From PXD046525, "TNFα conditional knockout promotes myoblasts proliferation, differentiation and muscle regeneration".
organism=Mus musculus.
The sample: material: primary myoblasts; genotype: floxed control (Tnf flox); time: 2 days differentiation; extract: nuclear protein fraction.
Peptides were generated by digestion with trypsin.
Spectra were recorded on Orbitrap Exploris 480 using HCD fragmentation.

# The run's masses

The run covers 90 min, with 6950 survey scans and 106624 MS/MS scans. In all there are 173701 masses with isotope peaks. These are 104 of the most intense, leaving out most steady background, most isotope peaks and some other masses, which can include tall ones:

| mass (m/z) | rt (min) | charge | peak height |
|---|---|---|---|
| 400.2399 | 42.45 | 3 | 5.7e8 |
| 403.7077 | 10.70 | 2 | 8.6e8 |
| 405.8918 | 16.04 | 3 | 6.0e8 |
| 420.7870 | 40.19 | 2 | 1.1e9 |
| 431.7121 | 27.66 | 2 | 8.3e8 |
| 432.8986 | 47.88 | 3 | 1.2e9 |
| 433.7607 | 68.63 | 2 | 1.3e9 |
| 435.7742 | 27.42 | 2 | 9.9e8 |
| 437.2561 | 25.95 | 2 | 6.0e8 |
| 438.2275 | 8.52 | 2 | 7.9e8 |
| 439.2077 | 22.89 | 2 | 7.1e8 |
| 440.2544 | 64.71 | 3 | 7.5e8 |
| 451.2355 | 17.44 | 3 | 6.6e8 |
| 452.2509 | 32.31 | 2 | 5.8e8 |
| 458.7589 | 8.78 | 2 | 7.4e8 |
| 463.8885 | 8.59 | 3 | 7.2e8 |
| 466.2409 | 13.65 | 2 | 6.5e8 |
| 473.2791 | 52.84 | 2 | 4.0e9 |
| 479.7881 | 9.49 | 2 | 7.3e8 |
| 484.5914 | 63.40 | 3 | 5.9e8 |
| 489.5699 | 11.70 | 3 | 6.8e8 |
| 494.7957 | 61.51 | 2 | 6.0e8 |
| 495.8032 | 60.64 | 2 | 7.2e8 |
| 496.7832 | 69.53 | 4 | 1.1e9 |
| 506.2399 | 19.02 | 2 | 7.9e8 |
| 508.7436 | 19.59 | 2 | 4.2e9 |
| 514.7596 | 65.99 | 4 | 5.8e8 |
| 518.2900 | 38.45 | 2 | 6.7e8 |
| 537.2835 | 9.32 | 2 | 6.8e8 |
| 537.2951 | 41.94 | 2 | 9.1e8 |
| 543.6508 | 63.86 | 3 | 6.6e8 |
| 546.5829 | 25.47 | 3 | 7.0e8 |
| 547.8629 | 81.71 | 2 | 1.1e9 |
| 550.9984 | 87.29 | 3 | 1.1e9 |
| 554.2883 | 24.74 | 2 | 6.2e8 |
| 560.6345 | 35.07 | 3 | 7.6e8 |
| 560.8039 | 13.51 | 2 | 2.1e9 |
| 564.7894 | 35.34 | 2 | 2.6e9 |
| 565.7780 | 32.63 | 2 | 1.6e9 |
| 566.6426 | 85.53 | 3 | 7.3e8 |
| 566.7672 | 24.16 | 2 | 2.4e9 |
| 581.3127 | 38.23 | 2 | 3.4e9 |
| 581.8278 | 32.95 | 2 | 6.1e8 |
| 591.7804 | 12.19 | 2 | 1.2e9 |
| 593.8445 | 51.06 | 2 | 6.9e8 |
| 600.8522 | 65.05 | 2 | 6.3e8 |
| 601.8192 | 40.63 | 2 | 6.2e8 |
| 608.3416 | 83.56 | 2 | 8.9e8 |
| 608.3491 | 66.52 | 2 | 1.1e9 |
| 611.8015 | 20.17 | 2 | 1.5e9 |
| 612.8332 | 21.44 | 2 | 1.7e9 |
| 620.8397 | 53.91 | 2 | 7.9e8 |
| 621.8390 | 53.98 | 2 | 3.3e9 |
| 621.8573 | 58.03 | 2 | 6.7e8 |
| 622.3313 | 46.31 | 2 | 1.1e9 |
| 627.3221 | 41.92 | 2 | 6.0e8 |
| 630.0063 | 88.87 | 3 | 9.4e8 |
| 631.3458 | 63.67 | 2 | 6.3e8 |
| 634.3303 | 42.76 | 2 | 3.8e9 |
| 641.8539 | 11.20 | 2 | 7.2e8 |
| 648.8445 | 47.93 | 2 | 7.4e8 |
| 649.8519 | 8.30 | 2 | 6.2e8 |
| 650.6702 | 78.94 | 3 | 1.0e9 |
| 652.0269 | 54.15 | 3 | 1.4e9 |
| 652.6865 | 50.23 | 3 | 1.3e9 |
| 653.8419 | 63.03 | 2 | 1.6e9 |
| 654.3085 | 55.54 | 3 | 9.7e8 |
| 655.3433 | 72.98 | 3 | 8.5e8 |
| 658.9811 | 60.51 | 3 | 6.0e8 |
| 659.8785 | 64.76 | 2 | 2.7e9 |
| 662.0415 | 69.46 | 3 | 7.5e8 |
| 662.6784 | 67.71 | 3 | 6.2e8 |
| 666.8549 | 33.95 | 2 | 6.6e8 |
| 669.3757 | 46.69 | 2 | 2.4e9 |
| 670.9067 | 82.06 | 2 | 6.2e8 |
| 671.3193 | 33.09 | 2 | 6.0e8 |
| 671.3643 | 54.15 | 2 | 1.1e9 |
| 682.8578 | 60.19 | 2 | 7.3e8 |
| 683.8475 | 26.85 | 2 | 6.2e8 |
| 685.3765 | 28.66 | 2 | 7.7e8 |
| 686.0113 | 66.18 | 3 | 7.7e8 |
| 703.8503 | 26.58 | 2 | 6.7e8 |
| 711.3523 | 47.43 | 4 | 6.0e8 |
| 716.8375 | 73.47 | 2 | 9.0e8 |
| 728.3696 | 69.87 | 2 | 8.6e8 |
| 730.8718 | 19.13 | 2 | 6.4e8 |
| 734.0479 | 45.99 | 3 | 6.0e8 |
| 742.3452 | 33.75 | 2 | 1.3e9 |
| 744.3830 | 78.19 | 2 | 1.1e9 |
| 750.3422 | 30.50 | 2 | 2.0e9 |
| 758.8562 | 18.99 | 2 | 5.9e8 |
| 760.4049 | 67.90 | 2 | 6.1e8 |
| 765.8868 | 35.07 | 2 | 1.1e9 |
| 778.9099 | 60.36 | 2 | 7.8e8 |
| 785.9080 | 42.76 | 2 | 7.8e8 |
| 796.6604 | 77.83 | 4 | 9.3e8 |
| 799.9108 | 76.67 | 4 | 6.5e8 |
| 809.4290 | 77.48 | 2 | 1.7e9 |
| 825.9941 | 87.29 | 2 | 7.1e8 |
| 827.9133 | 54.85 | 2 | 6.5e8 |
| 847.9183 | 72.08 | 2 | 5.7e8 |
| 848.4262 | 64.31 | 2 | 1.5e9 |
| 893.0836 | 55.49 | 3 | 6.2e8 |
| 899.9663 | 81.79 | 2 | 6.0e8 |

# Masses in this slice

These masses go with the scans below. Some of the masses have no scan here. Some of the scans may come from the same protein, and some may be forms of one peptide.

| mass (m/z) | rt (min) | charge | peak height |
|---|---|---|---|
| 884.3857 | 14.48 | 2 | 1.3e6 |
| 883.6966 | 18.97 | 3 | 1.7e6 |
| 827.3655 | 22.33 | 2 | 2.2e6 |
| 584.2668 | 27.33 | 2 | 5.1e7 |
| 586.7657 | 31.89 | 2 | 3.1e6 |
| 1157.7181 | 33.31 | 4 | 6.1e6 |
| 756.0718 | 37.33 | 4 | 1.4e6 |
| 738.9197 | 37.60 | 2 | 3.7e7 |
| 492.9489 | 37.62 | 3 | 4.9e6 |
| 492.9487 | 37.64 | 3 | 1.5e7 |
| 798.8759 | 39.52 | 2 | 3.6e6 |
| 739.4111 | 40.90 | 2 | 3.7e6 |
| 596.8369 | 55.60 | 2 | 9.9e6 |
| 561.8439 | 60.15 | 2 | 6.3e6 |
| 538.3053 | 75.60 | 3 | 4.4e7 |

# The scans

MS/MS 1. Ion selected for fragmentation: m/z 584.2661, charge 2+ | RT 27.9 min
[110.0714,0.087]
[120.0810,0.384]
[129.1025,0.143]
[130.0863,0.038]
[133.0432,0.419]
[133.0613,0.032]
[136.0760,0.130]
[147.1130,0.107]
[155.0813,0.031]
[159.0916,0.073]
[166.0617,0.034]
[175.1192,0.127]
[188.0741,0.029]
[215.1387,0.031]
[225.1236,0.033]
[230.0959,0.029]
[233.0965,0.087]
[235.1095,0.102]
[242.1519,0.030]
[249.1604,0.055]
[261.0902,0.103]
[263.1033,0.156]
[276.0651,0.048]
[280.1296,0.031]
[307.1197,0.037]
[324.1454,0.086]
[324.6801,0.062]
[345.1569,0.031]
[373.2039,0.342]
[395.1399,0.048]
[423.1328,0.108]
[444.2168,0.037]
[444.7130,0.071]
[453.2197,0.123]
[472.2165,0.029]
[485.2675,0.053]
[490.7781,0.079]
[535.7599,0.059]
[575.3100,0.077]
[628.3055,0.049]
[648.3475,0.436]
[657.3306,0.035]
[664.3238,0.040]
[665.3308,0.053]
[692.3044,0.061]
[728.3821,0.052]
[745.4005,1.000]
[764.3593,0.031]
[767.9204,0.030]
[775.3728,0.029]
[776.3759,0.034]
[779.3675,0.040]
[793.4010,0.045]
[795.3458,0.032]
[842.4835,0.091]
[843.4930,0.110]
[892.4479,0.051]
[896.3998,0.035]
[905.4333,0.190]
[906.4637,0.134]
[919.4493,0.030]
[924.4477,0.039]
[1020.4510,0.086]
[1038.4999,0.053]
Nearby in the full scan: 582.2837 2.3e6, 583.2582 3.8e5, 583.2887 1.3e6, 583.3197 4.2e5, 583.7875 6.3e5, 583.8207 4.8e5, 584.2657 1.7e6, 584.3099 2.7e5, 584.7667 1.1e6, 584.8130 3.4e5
Fragment assignments: 745.40 -> y6, 648.35 -> y5, 133.04 -> imm. C(cam), 120.08 -> imm. F, 373.20 -> y6++, 905.43 -> y7, 263.10 -> b2, 136.08 -> imm. Y, 175.12 -> y1, 453.22 -> y7++, 423.13 -> b3, 235.11 -> a2, 1020.45 -> y8, 324.68 -> y5++, 395.14 -> a3, 276.07 -> DC[+57.0215] internal, 472.22 -> PPNY internal
Ranked matches:
#1 FDC[+57.0215]PPNYVR, 0.99
Protein: Fibulin-2 (Fbln2, P37889)

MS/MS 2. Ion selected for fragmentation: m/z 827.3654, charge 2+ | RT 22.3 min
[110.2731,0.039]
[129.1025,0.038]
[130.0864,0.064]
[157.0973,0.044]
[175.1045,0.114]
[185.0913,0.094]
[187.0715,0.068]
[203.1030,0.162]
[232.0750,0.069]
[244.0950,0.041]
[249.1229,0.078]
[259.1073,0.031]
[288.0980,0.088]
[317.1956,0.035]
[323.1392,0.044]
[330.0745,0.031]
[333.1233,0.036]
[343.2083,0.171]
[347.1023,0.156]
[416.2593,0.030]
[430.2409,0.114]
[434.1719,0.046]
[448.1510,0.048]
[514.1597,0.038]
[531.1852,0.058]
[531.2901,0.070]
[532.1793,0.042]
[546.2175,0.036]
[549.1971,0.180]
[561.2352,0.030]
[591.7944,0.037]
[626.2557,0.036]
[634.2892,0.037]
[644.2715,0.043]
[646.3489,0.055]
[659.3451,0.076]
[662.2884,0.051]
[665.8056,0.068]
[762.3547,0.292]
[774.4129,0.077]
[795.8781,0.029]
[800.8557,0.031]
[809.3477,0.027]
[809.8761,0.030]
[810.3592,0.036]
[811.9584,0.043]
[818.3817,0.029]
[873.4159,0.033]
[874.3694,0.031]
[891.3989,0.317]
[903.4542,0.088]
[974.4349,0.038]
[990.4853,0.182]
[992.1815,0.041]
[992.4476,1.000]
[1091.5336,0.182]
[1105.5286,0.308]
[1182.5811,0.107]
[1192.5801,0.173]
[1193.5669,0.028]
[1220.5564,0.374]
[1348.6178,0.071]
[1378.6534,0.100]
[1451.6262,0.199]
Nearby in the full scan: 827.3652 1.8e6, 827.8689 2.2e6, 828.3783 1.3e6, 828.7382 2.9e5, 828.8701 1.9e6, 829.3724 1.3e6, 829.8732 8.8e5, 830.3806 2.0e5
Fragment assignments: 992.45 -> y9, 1220.56 -> y11, 891.40 -> y8, 1105.53 -> y10, 762.35 -> y7, 1451.63 -> y13, 549.20 -> b5, 343.21 -> y3, 203.10 -> b2, 347.10 -> CQD internal, 430.24 -> y4, 185.09 -> b2-H2O, 288.10 -> b3-H2O, 659.35 -> y6, 1348.62 -> y12, 531.29 -> y5, 232.08 -> CQ internal, 665.81 -> y12-H2O++, 531.19 -> b5-H2O, 662.29 -> b6, 448.15 -> TCQD internal, 434.17 -> b4, 644.27 -> b6-H2O, 244.10 -> QD internal, 974.43 -> y9-H2O, 634.29 -> a6, 333.12 -> TCQ internal, 874.37 -> b8-H2O
Ranked matches:
#1 TTCQDITECQTSPAR, 0.99
Protein: Fibulin-2 (Fbln2, P37889)

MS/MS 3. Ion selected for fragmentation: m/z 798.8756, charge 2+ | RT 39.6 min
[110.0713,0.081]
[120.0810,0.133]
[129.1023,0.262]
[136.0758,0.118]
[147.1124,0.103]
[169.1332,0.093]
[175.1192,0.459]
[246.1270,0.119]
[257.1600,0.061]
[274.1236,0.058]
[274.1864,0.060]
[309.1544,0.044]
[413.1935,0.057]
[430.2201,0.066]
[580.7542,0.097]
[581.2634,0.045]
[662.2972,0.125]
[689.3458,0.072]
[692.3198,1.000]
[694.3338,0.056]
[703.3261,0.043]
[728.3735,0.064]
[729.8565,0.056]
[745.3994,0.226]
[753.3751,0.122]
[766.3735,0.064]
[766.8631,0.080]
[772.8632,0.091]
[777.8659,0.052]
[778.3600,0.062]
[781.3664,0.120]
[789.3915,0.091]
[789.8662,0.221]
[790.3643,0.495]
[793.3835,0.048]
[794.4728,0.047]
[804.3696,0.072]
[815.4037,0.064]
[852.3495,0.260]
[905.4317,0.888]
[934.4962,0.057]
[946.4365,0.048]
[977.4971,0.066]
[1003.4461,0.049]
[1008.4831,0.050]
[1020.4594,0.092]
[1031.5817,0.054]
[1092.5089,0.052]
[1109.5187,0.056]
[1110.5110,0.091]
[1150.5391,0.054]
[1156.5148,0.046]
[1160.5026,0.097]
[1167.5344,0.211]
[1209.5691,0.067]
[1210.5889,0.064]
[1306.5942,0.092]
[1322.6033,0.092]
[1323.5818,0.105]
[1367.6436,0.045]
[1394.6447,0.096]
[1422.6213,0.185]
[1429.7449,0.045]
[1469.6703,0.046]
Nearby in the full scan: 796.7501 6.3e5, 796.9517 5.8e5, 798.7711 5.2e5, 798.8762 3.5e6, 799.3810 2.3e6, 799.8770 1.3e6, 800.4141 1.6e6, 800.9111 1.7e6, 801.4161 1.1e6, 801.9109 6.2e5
Against scan 1, this peptide measures about 429.22 Da heavier. Shared peaks include that scan's y1, y6, y7 and y8. Shifted by that mass: scan 1's b2 to 692.32 (b5 here), b3 to 852.35 (b6 here).
Fragment assignments: 692.32 -> b5, 905.43 -> y7, 790.36 -> p-NH3++, 175.12 -> y1, 852.35 -> b6, 745.40 -> y6, 789.87 -> p-H2O++, 1167.53 -> y9, 1422.62 -> b11, 120.08 -> imm. F, 246.13 -> a2, 136.08 -> imm. Y, 1323.58 -> b10, 580.75 -> b9++, 1160.50 -> b9, 1394.64 -> a11, 1306.59 -> y10-NH3, 1020.46 -> y8, 430.22 -> b3, 728.37 -> y6-NH3, 257.16 -> y2-NH3, 274.19 -> y2, 274.12 -> b2, 413.19 -> b3-NH3, 1003.45 -> y8-NH3, 309.15 -> PPN internal
Ranked matches:
#1 C[+57.0215]LRFDC[+57.0215]PPNYVR, 0.99
Protein: Fibulin-2 (Fbln2, P37889)

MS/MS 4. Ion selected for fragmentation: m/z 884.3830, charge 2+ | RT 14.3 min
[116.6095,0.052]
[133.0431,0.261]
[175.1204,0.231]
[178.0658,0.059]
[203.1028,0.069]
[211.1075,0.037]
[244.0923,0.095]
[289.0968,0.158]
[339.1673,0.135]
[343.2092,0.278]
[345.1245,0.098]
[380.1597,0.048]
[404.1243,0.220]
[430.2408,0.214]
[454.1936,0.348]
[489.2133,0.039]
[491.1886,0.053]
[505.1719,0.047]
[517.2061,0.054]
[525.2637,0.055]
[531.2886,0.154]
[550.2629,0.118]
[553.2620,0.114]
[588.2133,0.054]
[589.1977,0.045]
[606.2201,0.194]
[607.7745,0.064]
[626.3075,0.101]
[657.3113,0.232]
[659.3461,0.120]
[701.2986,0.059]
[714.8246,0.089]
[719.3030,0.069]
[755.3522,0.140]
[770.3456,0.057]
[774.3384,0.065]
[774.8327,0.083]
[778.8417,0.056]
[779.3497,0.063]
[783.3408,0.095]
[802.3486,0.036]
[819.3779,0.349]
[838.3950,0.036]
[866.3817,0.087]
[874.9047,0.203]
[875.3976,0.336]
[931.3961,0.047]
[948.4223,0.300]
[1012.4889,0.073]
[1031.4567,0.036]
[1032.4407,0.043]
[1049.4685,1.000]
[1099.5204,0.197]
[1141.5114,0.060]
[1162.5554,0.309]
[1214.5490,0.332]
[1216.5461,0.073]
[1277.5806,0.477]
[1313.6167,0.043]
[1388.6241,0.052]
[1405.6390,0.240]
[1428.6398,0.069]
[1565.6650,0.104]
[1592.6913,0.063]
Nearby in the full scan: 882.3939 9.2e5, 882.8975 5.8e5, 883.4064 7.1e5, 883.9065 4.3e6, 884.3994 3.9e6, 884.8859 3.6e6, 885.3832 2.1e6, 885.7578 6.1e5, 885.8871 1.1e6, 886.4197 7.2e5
Relative to scan 2, the neutral mass is about 114.04 Da heavier. Shared peaks include scan 2's b2, y3, y4, y5 and y6. Shifted by that mass: scan 2's y13 to 1565.67.
Fragment assignments: 1049.47 -> y9, 1277.58 -> y11, 819.38 -> y7, 1162.56 -> y10, 948.42 -> y8, 343.21 -> y3, 133.04 -> imm. C(cam), 1405.64 -> y12, 175.12 -> y1, 404.12 -> C[+57.0215]QD internal, 430.24 -> y4, 606.22 -> b5, 289.10 -> C[+57.0215]Q internal, 531.29 -> y5, 659.35 -> y6, 1565.67 -> y13, 345.12 -> b3-H2O, 244.09 -> QD internal, 783.34 -> y13++, 774.83 -> y13-NH3++, 203.10 -> b2, 719.30 -> b6, 774.34 -> y13-H2O++, 701.30 -> b6-H2O, 588.21 -> b5-H2O, 517.21 -> C[+57.0215]QDI internal, 491.19 -> b4, 1388.62 -> y12-NH3, 505.17 -> TC[+57.0215]QD internal, 589.20 -> b5-NH3, 1032.44 -> y9-NH3, 1031.46 -> y9-H2O
Ranked matches:
#1 TTC[+57.0215]QDITEC[+57.0215]QTSPAR, 0.99
Protein: Fibulin-2 (Fbln2, P37889)

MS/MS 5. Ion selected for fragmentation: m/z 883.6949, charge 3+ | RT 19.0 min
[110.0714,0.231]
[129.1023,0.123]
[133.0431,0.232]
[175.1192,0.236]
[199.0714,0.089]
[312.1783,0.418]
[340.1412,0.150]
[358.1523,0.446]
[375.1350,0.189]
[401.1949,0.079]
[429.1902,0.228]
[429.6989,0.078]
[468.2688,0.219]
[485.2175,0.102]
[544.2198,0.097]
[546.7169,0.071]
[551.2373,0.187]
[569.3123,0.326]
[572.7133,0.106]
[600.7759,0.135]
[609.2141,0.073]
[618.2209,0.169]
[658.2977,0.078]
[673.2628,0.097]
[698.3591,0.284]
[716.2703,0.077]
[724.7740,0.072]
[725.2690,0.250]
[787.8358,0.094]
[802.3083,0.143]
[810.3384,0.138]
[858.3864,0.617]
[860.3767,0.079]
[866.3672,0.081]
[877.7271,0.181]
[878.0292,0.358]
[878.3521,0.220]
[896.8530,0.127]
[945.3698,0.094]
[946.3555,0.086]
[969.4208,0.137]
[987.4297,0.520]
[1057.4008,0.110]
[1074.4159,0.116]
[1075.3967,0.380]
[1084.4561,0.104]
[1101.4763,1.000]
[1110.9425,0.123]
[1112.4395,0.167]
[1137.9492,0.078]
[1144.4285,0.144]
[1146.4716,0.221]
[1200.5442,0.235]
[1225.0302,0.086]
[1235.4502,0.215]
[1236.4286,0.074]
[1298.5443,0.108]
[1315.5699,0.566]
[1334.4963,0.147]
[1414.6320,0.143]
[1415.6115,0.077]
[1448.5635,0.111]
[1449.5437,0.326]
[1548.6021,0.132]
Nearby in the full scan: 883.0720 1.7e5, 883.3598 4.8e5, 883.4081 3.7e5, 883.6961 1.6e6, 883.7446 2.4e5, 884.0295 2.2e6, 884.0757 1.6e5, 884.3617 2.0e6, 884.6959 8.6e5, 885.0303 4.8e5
Fragment assignments: 1101.48 -> y9, 858.39 -> y7, 1315.57 -> y11, 987.43 -> y8, 358.15 -> b3, 312.18 -> y2, 1075.40 -> b10, 878.03 -> p-NH3+++, 569.31 -> y5, 1449.54 -> b13, 698.36 -> y6, 725.27 -> b13++, 175.12 -> y1, 1200.54 -> y10, 133.04 -> imm. C(cam), 110.07 -> imm. H, 429.19 -> b4, 1146.47 -> y20++, 468.27 -> y4, 1235.45 -> b11, 375.14 -> C[+57.0215]VD internal, 551.24 -> y9++, 618.22 -> b11++, 340.14 -> b3-H2O, 1334.50 -> b12, 802.31 -> b7, 1414.63 -> y12, 969.42 -> y8-H2O, 600.78 -> y10++, 1548.60 -> b14, 1110.94 -> y19++, 1057.40 -> b10-H2O, 1298.54 -> y11-NH3, 1084.46 -> y9-NH3, 485.22 -> y8-H2O++, 673.26 -> b6, 544.22 -> b5, 787.84 -> y13++, 946.36 -> b9, 401.19 -> a4, 658.30 -> y11++, 429.70 -> y7++, 1137.95 -> y20-NH3++, 716.27 -> b13-H2O++, 609.21 -> b11-H2O++
Ranked matches:
#1 GYHAN[+0.9840]EEGSEC[+57.0215]VDVNEC[+57.0215]ETGVHR, 0.99
Protein: Fibulin-2 (Fbln2, P37889)

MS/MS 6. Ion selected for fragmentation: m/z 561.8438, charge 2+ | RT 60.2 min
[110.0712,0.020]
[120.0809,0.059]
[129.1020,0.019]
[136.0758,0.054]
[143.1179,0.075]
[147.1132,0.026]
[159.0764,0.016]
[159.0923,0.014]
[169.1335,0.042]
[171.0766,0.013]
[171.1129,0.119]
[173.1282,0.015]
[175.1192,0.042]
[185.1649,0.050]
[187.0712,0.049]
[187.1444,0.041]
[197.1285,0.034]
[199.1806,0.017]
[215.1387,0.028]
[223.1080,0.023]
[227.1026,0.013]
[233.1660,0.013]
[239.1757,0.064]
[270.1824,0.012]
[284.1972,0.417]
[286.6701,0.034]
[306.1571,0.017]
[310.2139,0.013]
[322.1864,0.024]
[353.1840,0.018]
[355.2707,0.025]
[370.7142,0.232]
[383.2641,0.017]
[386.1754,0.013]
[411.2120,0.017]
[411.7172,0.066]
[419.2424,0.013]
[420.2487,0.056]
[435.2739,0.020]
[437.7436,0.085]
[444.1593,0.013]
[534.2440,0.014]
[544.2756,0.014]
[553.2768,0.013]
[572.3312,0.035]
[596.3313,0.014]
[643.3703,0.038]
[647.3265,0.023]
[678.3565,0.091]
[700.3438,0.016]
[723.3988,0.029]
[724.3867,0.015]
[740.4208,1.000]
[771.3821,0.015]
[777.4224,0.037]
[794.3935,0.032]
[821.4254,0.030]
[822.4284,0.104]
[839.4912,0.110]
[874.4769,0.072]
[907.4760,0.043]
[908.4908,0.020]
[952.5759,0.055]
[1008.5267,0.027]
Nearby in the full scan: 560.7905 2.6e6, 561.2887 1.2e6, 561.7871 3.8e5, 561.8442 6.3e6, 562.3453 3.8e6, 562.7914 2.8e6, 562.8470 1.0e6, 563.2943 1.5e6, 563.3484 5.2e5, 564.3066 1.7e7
Fragment assignments: 740.42 -> y6, 284.20 -> b3, 370.71 -> y6++, 171.11 -> b2, 839.49 -> y7, 143.12 -> a2, 120.08 -> imm. F, 420.25 -> y7++, 952.58 -> y8, 169.13 -> VP-CO internal, 175.12 -> y1, 643.37 -> y5, 572.33 -> y4, 197.13 -> VP internal, 723.40 -> y6-NH3, 355.27 -> a4, 322.19 -> y2, 110.07 -> imm. H, 435.27 -> y3, 383.26 -> b4, 306.16 -> PAH internal, 419.24 -> PAHI internal, 310.21 -> LVP internal
Ranked matches:
#1 GLLVPAHIFR, 0.99
Protein: Fibulin-2 (Fbln2, P37889)

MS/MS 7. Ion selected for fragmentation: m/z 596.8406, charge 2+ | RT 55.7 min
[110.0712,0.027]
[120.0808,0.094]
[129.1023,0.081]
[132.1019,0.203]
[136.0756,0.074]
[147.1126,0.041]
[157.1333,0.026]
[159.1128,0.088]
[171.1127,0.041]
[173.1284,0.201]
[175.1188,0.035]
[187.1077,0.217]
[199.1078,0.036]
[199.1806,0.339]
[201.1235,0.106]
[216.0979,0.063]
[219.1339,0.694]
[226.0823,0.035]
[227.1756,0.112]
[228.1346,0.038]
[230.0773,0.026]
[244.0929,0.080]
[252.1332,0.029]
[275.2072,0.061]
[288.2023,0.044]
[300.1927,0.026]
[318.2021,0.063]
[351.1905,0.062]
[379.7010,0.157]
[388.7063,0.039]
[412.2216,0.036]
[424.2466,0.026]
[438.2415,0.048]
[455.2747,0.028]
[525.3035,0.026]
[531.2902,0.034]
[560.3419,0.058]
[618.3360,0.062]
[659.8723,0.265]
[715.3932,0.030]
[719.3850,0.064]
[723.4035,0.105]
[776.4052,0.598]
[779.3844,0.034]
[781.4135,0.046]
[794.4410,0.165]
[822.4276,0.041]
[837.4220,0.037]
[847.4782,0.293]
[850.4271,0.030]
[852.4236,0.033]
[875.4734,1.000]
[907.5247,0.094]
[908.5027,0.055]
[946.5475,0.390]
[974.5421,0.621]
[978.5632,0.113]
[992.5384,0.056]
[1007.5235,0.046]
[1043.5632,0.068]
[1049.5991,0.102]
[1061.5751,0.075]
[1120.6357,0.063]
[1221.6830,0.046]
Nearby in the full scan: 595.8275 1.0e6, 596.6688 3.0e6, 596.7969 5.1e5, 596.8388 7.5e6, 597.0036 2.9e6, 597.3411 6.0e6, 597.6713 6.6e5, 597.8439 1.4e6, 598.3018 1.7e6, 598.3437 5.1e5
Fragment assignments: 875.47 -> b8, 219.13 -> y2, 974.54 -> b9, 776.41 -> b7, 946.55 -> a9, 847.48 -> a8, 187.11 -> VS internal, 132.10 -> y1, 379.70 -> b7-H2O++, 201.12 -> y2-H2O, 159.11 -> VS-CO internal, 1061.58 -> b10, 136.08 -> imm. Y, 1043.56 -> b10-H2O, 719.39 -> b6, 318.20 -> y3, 351.19 -> b6-H2O++, 618.34 -> b5, 438.24 -> b8++, 388.71 -> b7++, 228.13 -> LN internal, 531.29 -> b10++, 455.27 -> b4, 300.19 -> y3-H2O
Ranked matches:
#1 RLNAYTGVVSL, 0.99
Protein: Fibulin-2 (Fbln2, P37889)

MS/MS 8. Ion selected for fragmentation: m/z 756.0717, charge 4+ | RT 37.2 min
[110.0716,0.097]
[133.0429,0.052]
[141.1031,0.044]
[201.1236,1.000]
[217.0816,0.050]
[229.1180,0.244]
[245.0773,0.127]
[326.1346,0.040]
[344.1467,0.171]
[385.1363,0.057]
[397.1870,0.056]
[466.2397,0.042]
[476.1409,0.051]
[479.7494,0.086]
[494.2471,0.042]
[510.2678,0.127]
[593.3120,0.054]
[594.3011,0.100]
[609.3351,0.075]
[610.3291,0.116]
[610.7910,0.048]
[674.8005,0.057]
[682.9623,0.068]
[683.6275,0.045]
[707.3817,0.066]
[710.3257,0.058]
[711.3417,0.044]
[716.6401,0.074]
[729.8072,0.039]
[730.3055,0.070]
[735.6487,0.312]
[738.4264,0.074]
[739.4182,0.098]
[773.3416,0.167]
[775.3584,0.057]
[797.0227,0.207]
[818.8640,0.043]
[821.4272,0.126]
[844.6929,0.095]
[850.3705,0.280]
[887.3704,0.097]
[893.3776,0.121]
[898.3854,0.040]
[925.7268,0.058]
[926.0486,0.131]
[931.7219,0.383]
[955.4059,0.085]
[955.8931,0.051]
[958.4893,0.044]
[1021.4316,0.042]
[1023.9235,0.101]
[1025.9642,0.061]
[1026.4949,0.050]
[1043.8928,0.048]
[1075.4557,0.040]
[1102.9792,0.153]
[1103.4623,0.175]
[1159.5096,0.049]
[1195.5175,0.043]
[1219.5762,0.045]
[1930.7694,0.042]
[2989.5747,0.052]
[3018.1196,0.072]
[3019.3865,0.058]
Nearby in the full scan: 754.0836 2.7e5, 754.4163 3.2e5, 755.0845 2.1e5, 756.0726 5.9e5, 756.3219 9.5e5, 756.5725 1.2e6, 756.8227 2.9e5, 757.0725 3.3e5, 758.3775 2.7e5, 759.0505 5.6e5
Fragment assignments: 201.12 -> a2, 931.72 -> y24+++, 735.65 -> y19+++, 850.37 -> y22+++, 229.12 -> b2, 797.02 -> y21+++, 344.15 -> b3, 773.34 -> y20+++, 1102.98 -> y19++, 245.08 -> DE internal, 821.43 -> y7, 893.38 -> y23+++, 1023.92 -> y17++, 594.30 -> y5, 110.07 -> imm. H, 479.75 -> y8++, 955.41 -> y16++, 716.64 -> y18+++, 682.96 -> y17+++, 707.38 -> y6, 710.33 -> y12++, 674.80 -> y11++, 133.04 -> imm. C(cam), 217.08 -> SE internal, 1159.51 -> y20++, 1219.58 -> y10, 958.49 -> y8, 466.24 -> y4, 898.39 -> y15++, 326.13 -> b3-H2O
Ranked matches:
#1 DLDEC[+57.0215]ALGTHNC[+57.0215]SEAETC[+57.0215]HNIQGSFR, 0.99
Protein: Fibulin-2 (Fbln2, P37889)

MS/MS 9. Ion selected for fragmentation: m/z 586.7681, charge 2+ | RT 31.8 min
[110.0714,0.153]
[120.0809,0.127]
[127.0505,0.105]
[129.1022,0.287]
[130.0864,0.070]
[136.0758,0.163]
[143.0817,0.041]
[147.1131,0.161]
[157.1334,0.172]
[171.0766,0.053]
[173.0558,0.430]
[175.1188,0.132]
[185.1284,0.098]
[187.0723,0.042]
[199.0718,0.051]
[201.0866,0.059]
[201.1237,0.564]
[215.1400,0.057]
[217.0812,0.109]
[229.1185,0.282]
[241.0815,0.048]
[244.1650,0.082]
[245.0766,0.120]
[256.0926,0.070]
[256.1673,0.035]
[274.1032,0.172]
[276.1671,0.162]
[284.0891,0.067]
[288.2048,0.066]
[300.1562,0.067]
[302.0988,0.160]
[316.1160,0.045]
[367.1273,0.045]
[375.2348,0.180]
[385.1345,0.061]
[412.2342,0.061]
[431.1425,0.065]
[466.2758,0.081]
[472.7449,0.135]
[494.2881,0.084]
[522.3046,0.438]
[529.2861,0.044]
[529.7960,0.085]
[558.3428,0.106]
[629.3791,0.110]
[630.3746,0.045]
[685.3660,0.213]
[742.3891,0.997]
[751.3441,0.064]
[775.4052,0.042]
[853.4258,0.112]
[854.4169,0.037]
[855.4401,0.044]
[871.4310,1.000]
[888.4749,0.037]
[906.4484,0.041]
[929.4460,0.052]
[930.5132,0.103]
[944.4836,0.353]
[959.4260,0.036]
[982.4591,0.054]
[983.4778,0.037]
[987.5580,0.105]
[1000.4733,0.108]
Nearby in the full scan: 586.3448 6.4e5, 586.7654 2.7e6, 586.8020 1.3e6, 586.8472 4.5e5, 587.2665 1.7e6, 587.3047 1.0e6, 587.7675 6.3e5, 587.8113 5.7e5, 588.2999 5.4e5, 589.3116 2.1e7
Fragment assignments: 871.43 -> y7, 742.39 -> y6, 201.12 -> VT internal, 522.30 -> y4, 173.06 -> b2, 685.37 -> y5, 375.23 -> y3, 274.10 -> a3, 136.08 -> imm. Y, 276.17 -> y2, 302.10 -> b3, 175.12 -> y1, 120.08 -> imm. F, 245.08 -> N[+0.9840]E internal, 853.43 -> y7-H2O, 217.08 -> N[+0.9840]E-CO internal, 1000.47 -> y8, 284.09 -> b3-H2O, 431.14 -> b4, 982.46 -> y8-H2O, 316.12 -> EEG internal, 187.07 -> EG internal
Ranked matches:
#1 GN[+0.9840]EEGYFVTR, 0.98
Protein: Fibulin-2 (Fbln2, P37889)

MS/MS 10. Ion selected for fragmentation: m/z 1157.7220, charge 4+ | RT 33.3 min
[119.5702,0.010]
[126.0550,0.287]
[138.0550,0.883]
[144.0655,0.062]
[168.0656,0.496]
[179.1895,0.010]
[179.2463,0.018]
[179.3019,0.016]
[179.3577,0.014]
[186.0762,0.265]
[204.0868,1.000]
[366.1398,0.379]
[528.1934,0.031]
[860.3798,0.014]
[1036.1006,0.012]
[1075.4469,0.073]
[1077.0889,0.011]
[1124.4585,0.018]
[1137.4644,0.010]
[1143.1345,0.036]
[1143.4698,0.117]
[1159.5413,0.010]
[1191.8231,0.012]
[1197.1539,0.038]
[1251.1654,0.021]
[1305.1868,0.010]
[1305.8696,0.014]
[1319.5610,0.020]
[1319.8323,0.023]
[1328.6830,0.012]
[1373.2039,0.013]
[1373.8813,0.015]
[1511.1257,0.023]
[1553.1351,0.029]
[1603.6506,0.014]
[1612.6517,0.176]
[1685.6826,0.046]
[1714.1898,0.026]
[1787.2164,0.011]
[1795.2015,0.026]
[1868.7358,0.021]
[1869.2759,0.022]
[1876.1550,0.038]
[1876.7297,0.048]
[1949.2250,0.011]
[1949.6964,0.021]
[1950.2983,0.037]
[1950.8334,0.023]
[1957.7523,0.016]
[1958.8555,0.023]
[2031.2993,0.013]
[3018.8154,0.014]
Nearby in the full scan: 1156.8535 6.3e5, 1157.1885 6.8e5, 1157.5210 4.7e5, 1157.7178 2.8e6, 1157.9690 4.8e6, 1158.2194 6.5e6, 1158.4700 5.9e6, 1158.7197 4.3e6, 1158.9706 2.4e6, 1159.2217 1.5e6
Fragment assignments: none
Ranked matches: no reliable match

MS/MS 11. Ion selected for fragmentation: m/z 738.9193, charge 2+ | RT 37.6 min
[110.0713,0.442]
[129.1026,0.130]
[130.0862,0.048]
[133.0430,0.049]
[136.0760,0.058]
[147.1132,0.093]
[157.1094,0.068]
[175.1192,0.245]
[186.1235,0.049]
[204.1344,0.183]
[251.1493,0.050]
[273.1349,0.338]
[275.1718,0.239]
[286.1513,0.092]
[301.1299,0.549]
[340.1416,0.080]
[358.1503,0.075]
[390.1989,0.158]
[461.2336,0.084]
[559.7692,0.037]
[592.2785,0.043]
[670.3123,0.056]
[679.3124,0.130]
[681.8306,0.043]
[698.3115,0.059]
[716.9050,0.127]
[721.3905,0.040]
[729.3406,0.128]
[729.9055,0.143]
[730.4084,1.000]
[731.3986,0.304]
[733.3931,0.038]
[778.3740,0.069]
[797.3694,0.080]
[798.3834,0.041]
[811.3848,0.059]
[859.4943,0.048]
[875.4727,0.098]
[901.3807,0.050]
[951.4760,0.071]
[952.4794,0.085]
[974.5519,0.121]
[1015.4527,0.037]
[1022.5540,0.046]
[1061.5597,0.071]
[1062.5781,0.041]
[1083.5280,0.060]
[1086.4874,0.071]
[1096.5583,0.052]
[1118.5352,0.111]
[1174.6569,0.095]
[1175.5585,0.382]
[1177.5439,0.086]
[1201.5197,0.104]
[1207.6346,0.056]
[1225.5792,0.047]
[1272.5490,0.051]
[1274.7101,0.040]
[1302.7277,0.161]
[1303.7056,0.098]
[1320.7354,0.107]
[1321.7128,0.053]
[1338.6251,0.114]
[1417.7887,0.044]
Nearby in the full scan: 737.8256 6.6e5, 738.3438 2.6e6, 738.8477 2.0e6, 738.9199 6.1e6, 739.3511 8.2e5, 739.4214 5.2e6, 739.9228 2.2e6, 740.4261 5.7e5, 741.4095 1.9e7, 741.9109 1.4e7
Compared with scan 7, this peptide measures about 284.16 Da heavier. Shared peaks include that scan's b8, b9 and b10.
Fragment assignments: 730.41 -> p-NH3++, 175.12 -> y1, 1302.73 -> b12, 729.91 -> p-H2O++, 974.55 -> b9, 1320.74 -> y12, 875.47 -> b8, 1303.71 -> y12-NH3, 1174.66 -> b11, 286.15 -> y2-NH3, 1061.56 -> b10, 157.11 -> y1-H2O, 136.08 -> imm. Y, 1207.63 -> y11, 859.49 -> y8, 1022.55 -> y9
Ranked matches:
#1 RLNAYTGVVSLQR, 0.99
Protein: Fibulin-2 (Fbln2, P37889)

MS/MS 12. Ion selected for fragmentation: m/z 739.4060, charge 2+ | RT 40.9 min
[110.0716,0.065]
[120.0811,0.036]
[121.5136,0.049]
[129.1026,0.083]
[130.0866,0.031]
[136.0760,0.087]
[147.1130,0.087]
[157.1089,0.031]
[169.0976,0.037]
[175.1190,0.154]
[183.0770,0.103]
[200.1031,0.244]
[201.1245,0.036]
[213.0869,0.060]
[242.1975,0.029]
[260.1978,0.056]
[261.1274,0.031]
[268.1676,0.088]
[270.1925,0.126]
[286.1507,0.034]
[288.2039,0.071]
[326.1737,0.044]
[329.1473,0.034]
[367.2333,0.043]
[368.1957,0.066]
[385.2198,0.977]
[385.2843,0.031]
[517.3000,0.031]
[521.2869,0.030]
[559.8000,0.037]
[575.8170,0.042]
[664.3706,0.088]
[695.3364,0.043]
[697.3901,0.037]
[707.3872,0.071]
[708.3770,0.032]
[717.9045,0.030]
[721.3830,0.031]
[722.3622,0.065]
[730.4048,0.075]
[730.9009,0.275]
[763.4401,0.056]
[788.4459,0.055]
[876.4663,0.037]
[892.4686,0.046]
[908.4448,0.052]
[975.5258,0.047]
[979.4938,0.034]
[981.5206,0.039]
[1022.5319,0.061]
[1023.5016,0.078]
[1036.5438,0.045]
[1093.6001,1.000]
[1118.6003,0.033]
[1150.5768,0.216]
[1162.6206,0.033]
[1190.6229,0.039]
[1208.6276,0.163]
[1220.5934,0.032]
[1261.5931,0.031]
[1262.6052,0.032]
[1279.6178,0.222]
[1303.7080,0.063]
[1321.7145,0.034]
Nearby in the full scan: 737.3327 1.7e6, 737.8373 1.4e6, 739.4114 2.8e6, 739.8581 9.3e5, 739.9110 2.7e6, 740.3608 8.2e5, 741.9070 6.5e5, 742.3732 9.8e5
Against scan 11, this peptide measures about 0.97 Da heavier. The peaks in common include that scan's y1. Moved by the same mass: scan 11's b8 to 876.47, b9 to 975.53, b12 to 1303.71, y11 to 1208.63, y12 to 1321.71.
Fragment assignments: 1093.60 -> y10, 385.22 -> b3, 730.90 -> p-NH3++, 1208.63 -> y11, 175.12 -> y1, 270.19 -> b2, 136.08 -> imm. Y, 730.40 -> p-H2O++, 368.20 -> b3-NH3, 1303.71 -> b12, 975.53 -> b9, 1190.62 -> y11-H2O, 876.47 -> b8, 201.12 -> SL internal, 286.15 -> y2-NH3, 1321.71 -> y12, 157.11 -> y1-H2O, 242.20 -> a2
Ranked matches:
#1 RLN[+0.9840]AYTGVVSLQR, 0.90
Protein: Fibulin-2 (Fbln2, P37889)

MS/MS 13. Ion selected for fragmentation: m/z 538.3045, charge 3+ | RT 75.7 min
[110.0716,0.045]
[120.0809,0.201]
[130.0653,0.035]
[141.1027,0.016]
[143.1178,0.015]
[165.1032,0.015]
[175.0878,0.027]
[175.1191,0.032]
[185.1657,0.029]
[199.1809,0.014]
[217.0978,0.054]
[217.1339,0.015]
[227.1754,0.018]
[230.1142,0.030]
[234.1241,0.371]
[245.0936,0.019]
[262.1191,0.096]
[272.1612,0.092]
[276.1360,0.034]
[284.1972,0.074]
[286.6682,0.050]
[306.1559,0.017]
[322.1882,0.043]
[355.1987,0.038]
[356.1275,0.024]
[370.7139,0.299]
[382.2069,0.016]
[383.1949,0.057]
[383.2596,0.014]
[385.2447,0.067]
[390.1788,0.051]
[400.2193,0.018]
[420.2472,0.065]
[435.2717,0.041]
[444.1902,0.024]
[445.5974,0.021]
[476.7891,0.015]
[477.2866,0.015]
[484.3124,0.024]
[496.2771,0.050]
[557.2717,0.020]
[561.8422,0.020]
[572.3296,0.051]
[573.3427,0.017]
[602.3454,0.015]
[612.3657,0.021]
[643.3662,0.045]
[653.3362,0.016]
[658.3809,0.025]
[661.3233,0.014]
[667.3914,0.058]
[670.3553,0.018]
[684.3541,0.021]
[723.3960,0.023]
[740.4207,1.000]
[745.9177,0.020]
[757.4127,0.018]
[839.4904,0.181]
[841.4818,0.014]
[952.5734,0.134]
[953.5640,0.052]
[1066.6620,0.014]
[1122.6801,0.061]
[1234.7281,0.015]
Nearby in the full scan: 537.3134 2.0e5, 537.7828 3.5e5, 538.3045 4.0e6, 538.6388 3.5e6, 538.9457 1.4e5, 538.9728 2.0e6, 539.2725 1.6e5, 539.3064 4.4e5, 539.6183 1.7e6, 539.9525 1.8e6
Relative to scan 6, this peptide measures about 490.22 Da heavier. Shared peaks include scan 6's y3, y4, y5, y6, y6++, y7, y7++ and y8. Moved by the same mass: scan 6's b2 to 661.32 (b6 here).
Fragment assignments: 740.42 -> y6, 234.12 -> a2, 370.71 -> y6++, 120.08 -> imm. F, 839.49 -> y7, 952.57 -> y8, 262.12 -> b2, 272.16 -> TGL internal, 284.20 -> GLL internal, 385.24 -> TGLL internal, 420.25 -> y7++, 1122.68 -> y10, 667.39 -> y12-H2O++, 390.18 -> b3, 572.33 -> y4, 286.67 -> y4++, 110.07 -> imm. H, 643.37 -> y5, 322.19 -> y2, 435.27 -> y3, 276.14 -> FQ internal, 175.12 -> y1, 230.11 -> QT internal, 723.40 -> y6-NH3, 612.37 -> y11++, 561.84 -> y10++, 245.09 -> b2-NH3, 400.22 -> QTGL internal, 227.18 -> LL internal, 306.16 -> PAH internal, 477.29 -> y8++ isotope, 476.79 -> y8++, 199.18 -> LL-CO internal, 661.32 -> b6
Ranked matches:
#1 NFQTGLLVPAHIFR, 0.99
Protein: Fibulin-2 (Fbln2, P37889)

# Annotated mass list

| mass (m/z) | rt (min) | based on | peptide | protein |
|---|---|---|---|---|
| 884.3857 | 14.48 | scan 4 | TTC[+57.0215]QDITEC[+57.0215]QTSPAR | Fbln2 |
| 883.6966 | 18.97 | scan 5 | GYHAN[+0.9840]EEGSEC[+57.0215]VDVNEC[+57.0215]ETGVHR | Fbln2 |
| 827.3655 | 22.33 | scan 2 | TTCQDITECQTSPAR | Fbln2 |
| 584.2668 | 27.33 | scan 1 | FDC[+57.0215]PPNYVR | Fbln2 |
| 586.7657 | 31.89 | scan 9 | GN[+0.9840]EEGYFVTR | Fbln2 |
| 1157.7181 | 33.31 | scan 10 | unassigned | - |
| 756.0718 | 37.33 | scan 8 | DLDEC[+57.0215]ALGTHNC[+57.0215]SEAETC[+57.0215]HNIQGSFR | Fbln2 |
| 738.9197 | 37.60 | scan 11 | RLNAYTGVVSLQR | Fbln2 |
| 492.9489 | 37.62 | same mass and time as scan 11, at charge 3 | RLNAYTGVVSLQR | Fbln2 |
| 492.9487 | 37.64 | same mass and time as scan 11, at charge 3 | RLNAYTGVVSLQR | Fbln2 |
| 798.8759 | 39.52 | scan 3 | C[+57.0215]LRFDC[+57.0215]PPNYVR | Fbln2 |
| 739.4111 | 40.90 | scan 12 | RLN[+0.9840]AYTGVVSLQR | Fbln2 |
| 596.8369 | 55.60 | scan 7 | RLNAYTGVVSL | Fbln2 |
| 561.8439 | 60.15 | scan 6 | GLLVPAHIFR | Fbln2 |
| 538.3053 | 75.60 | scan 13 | NFQTGLLVPAHIFR | Fbln2 |

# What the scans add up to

- Scans 1, 2, 3, 4, 5, 6, 7, 8, 9, 11, 12 and 13: 10 peptides of Fibulin-2 (Fbln2, P37889). These scans cover residues 883-905, 1062-1099, 1108-1122, 1129-1142 and 1161-1183 of its 1221 residues.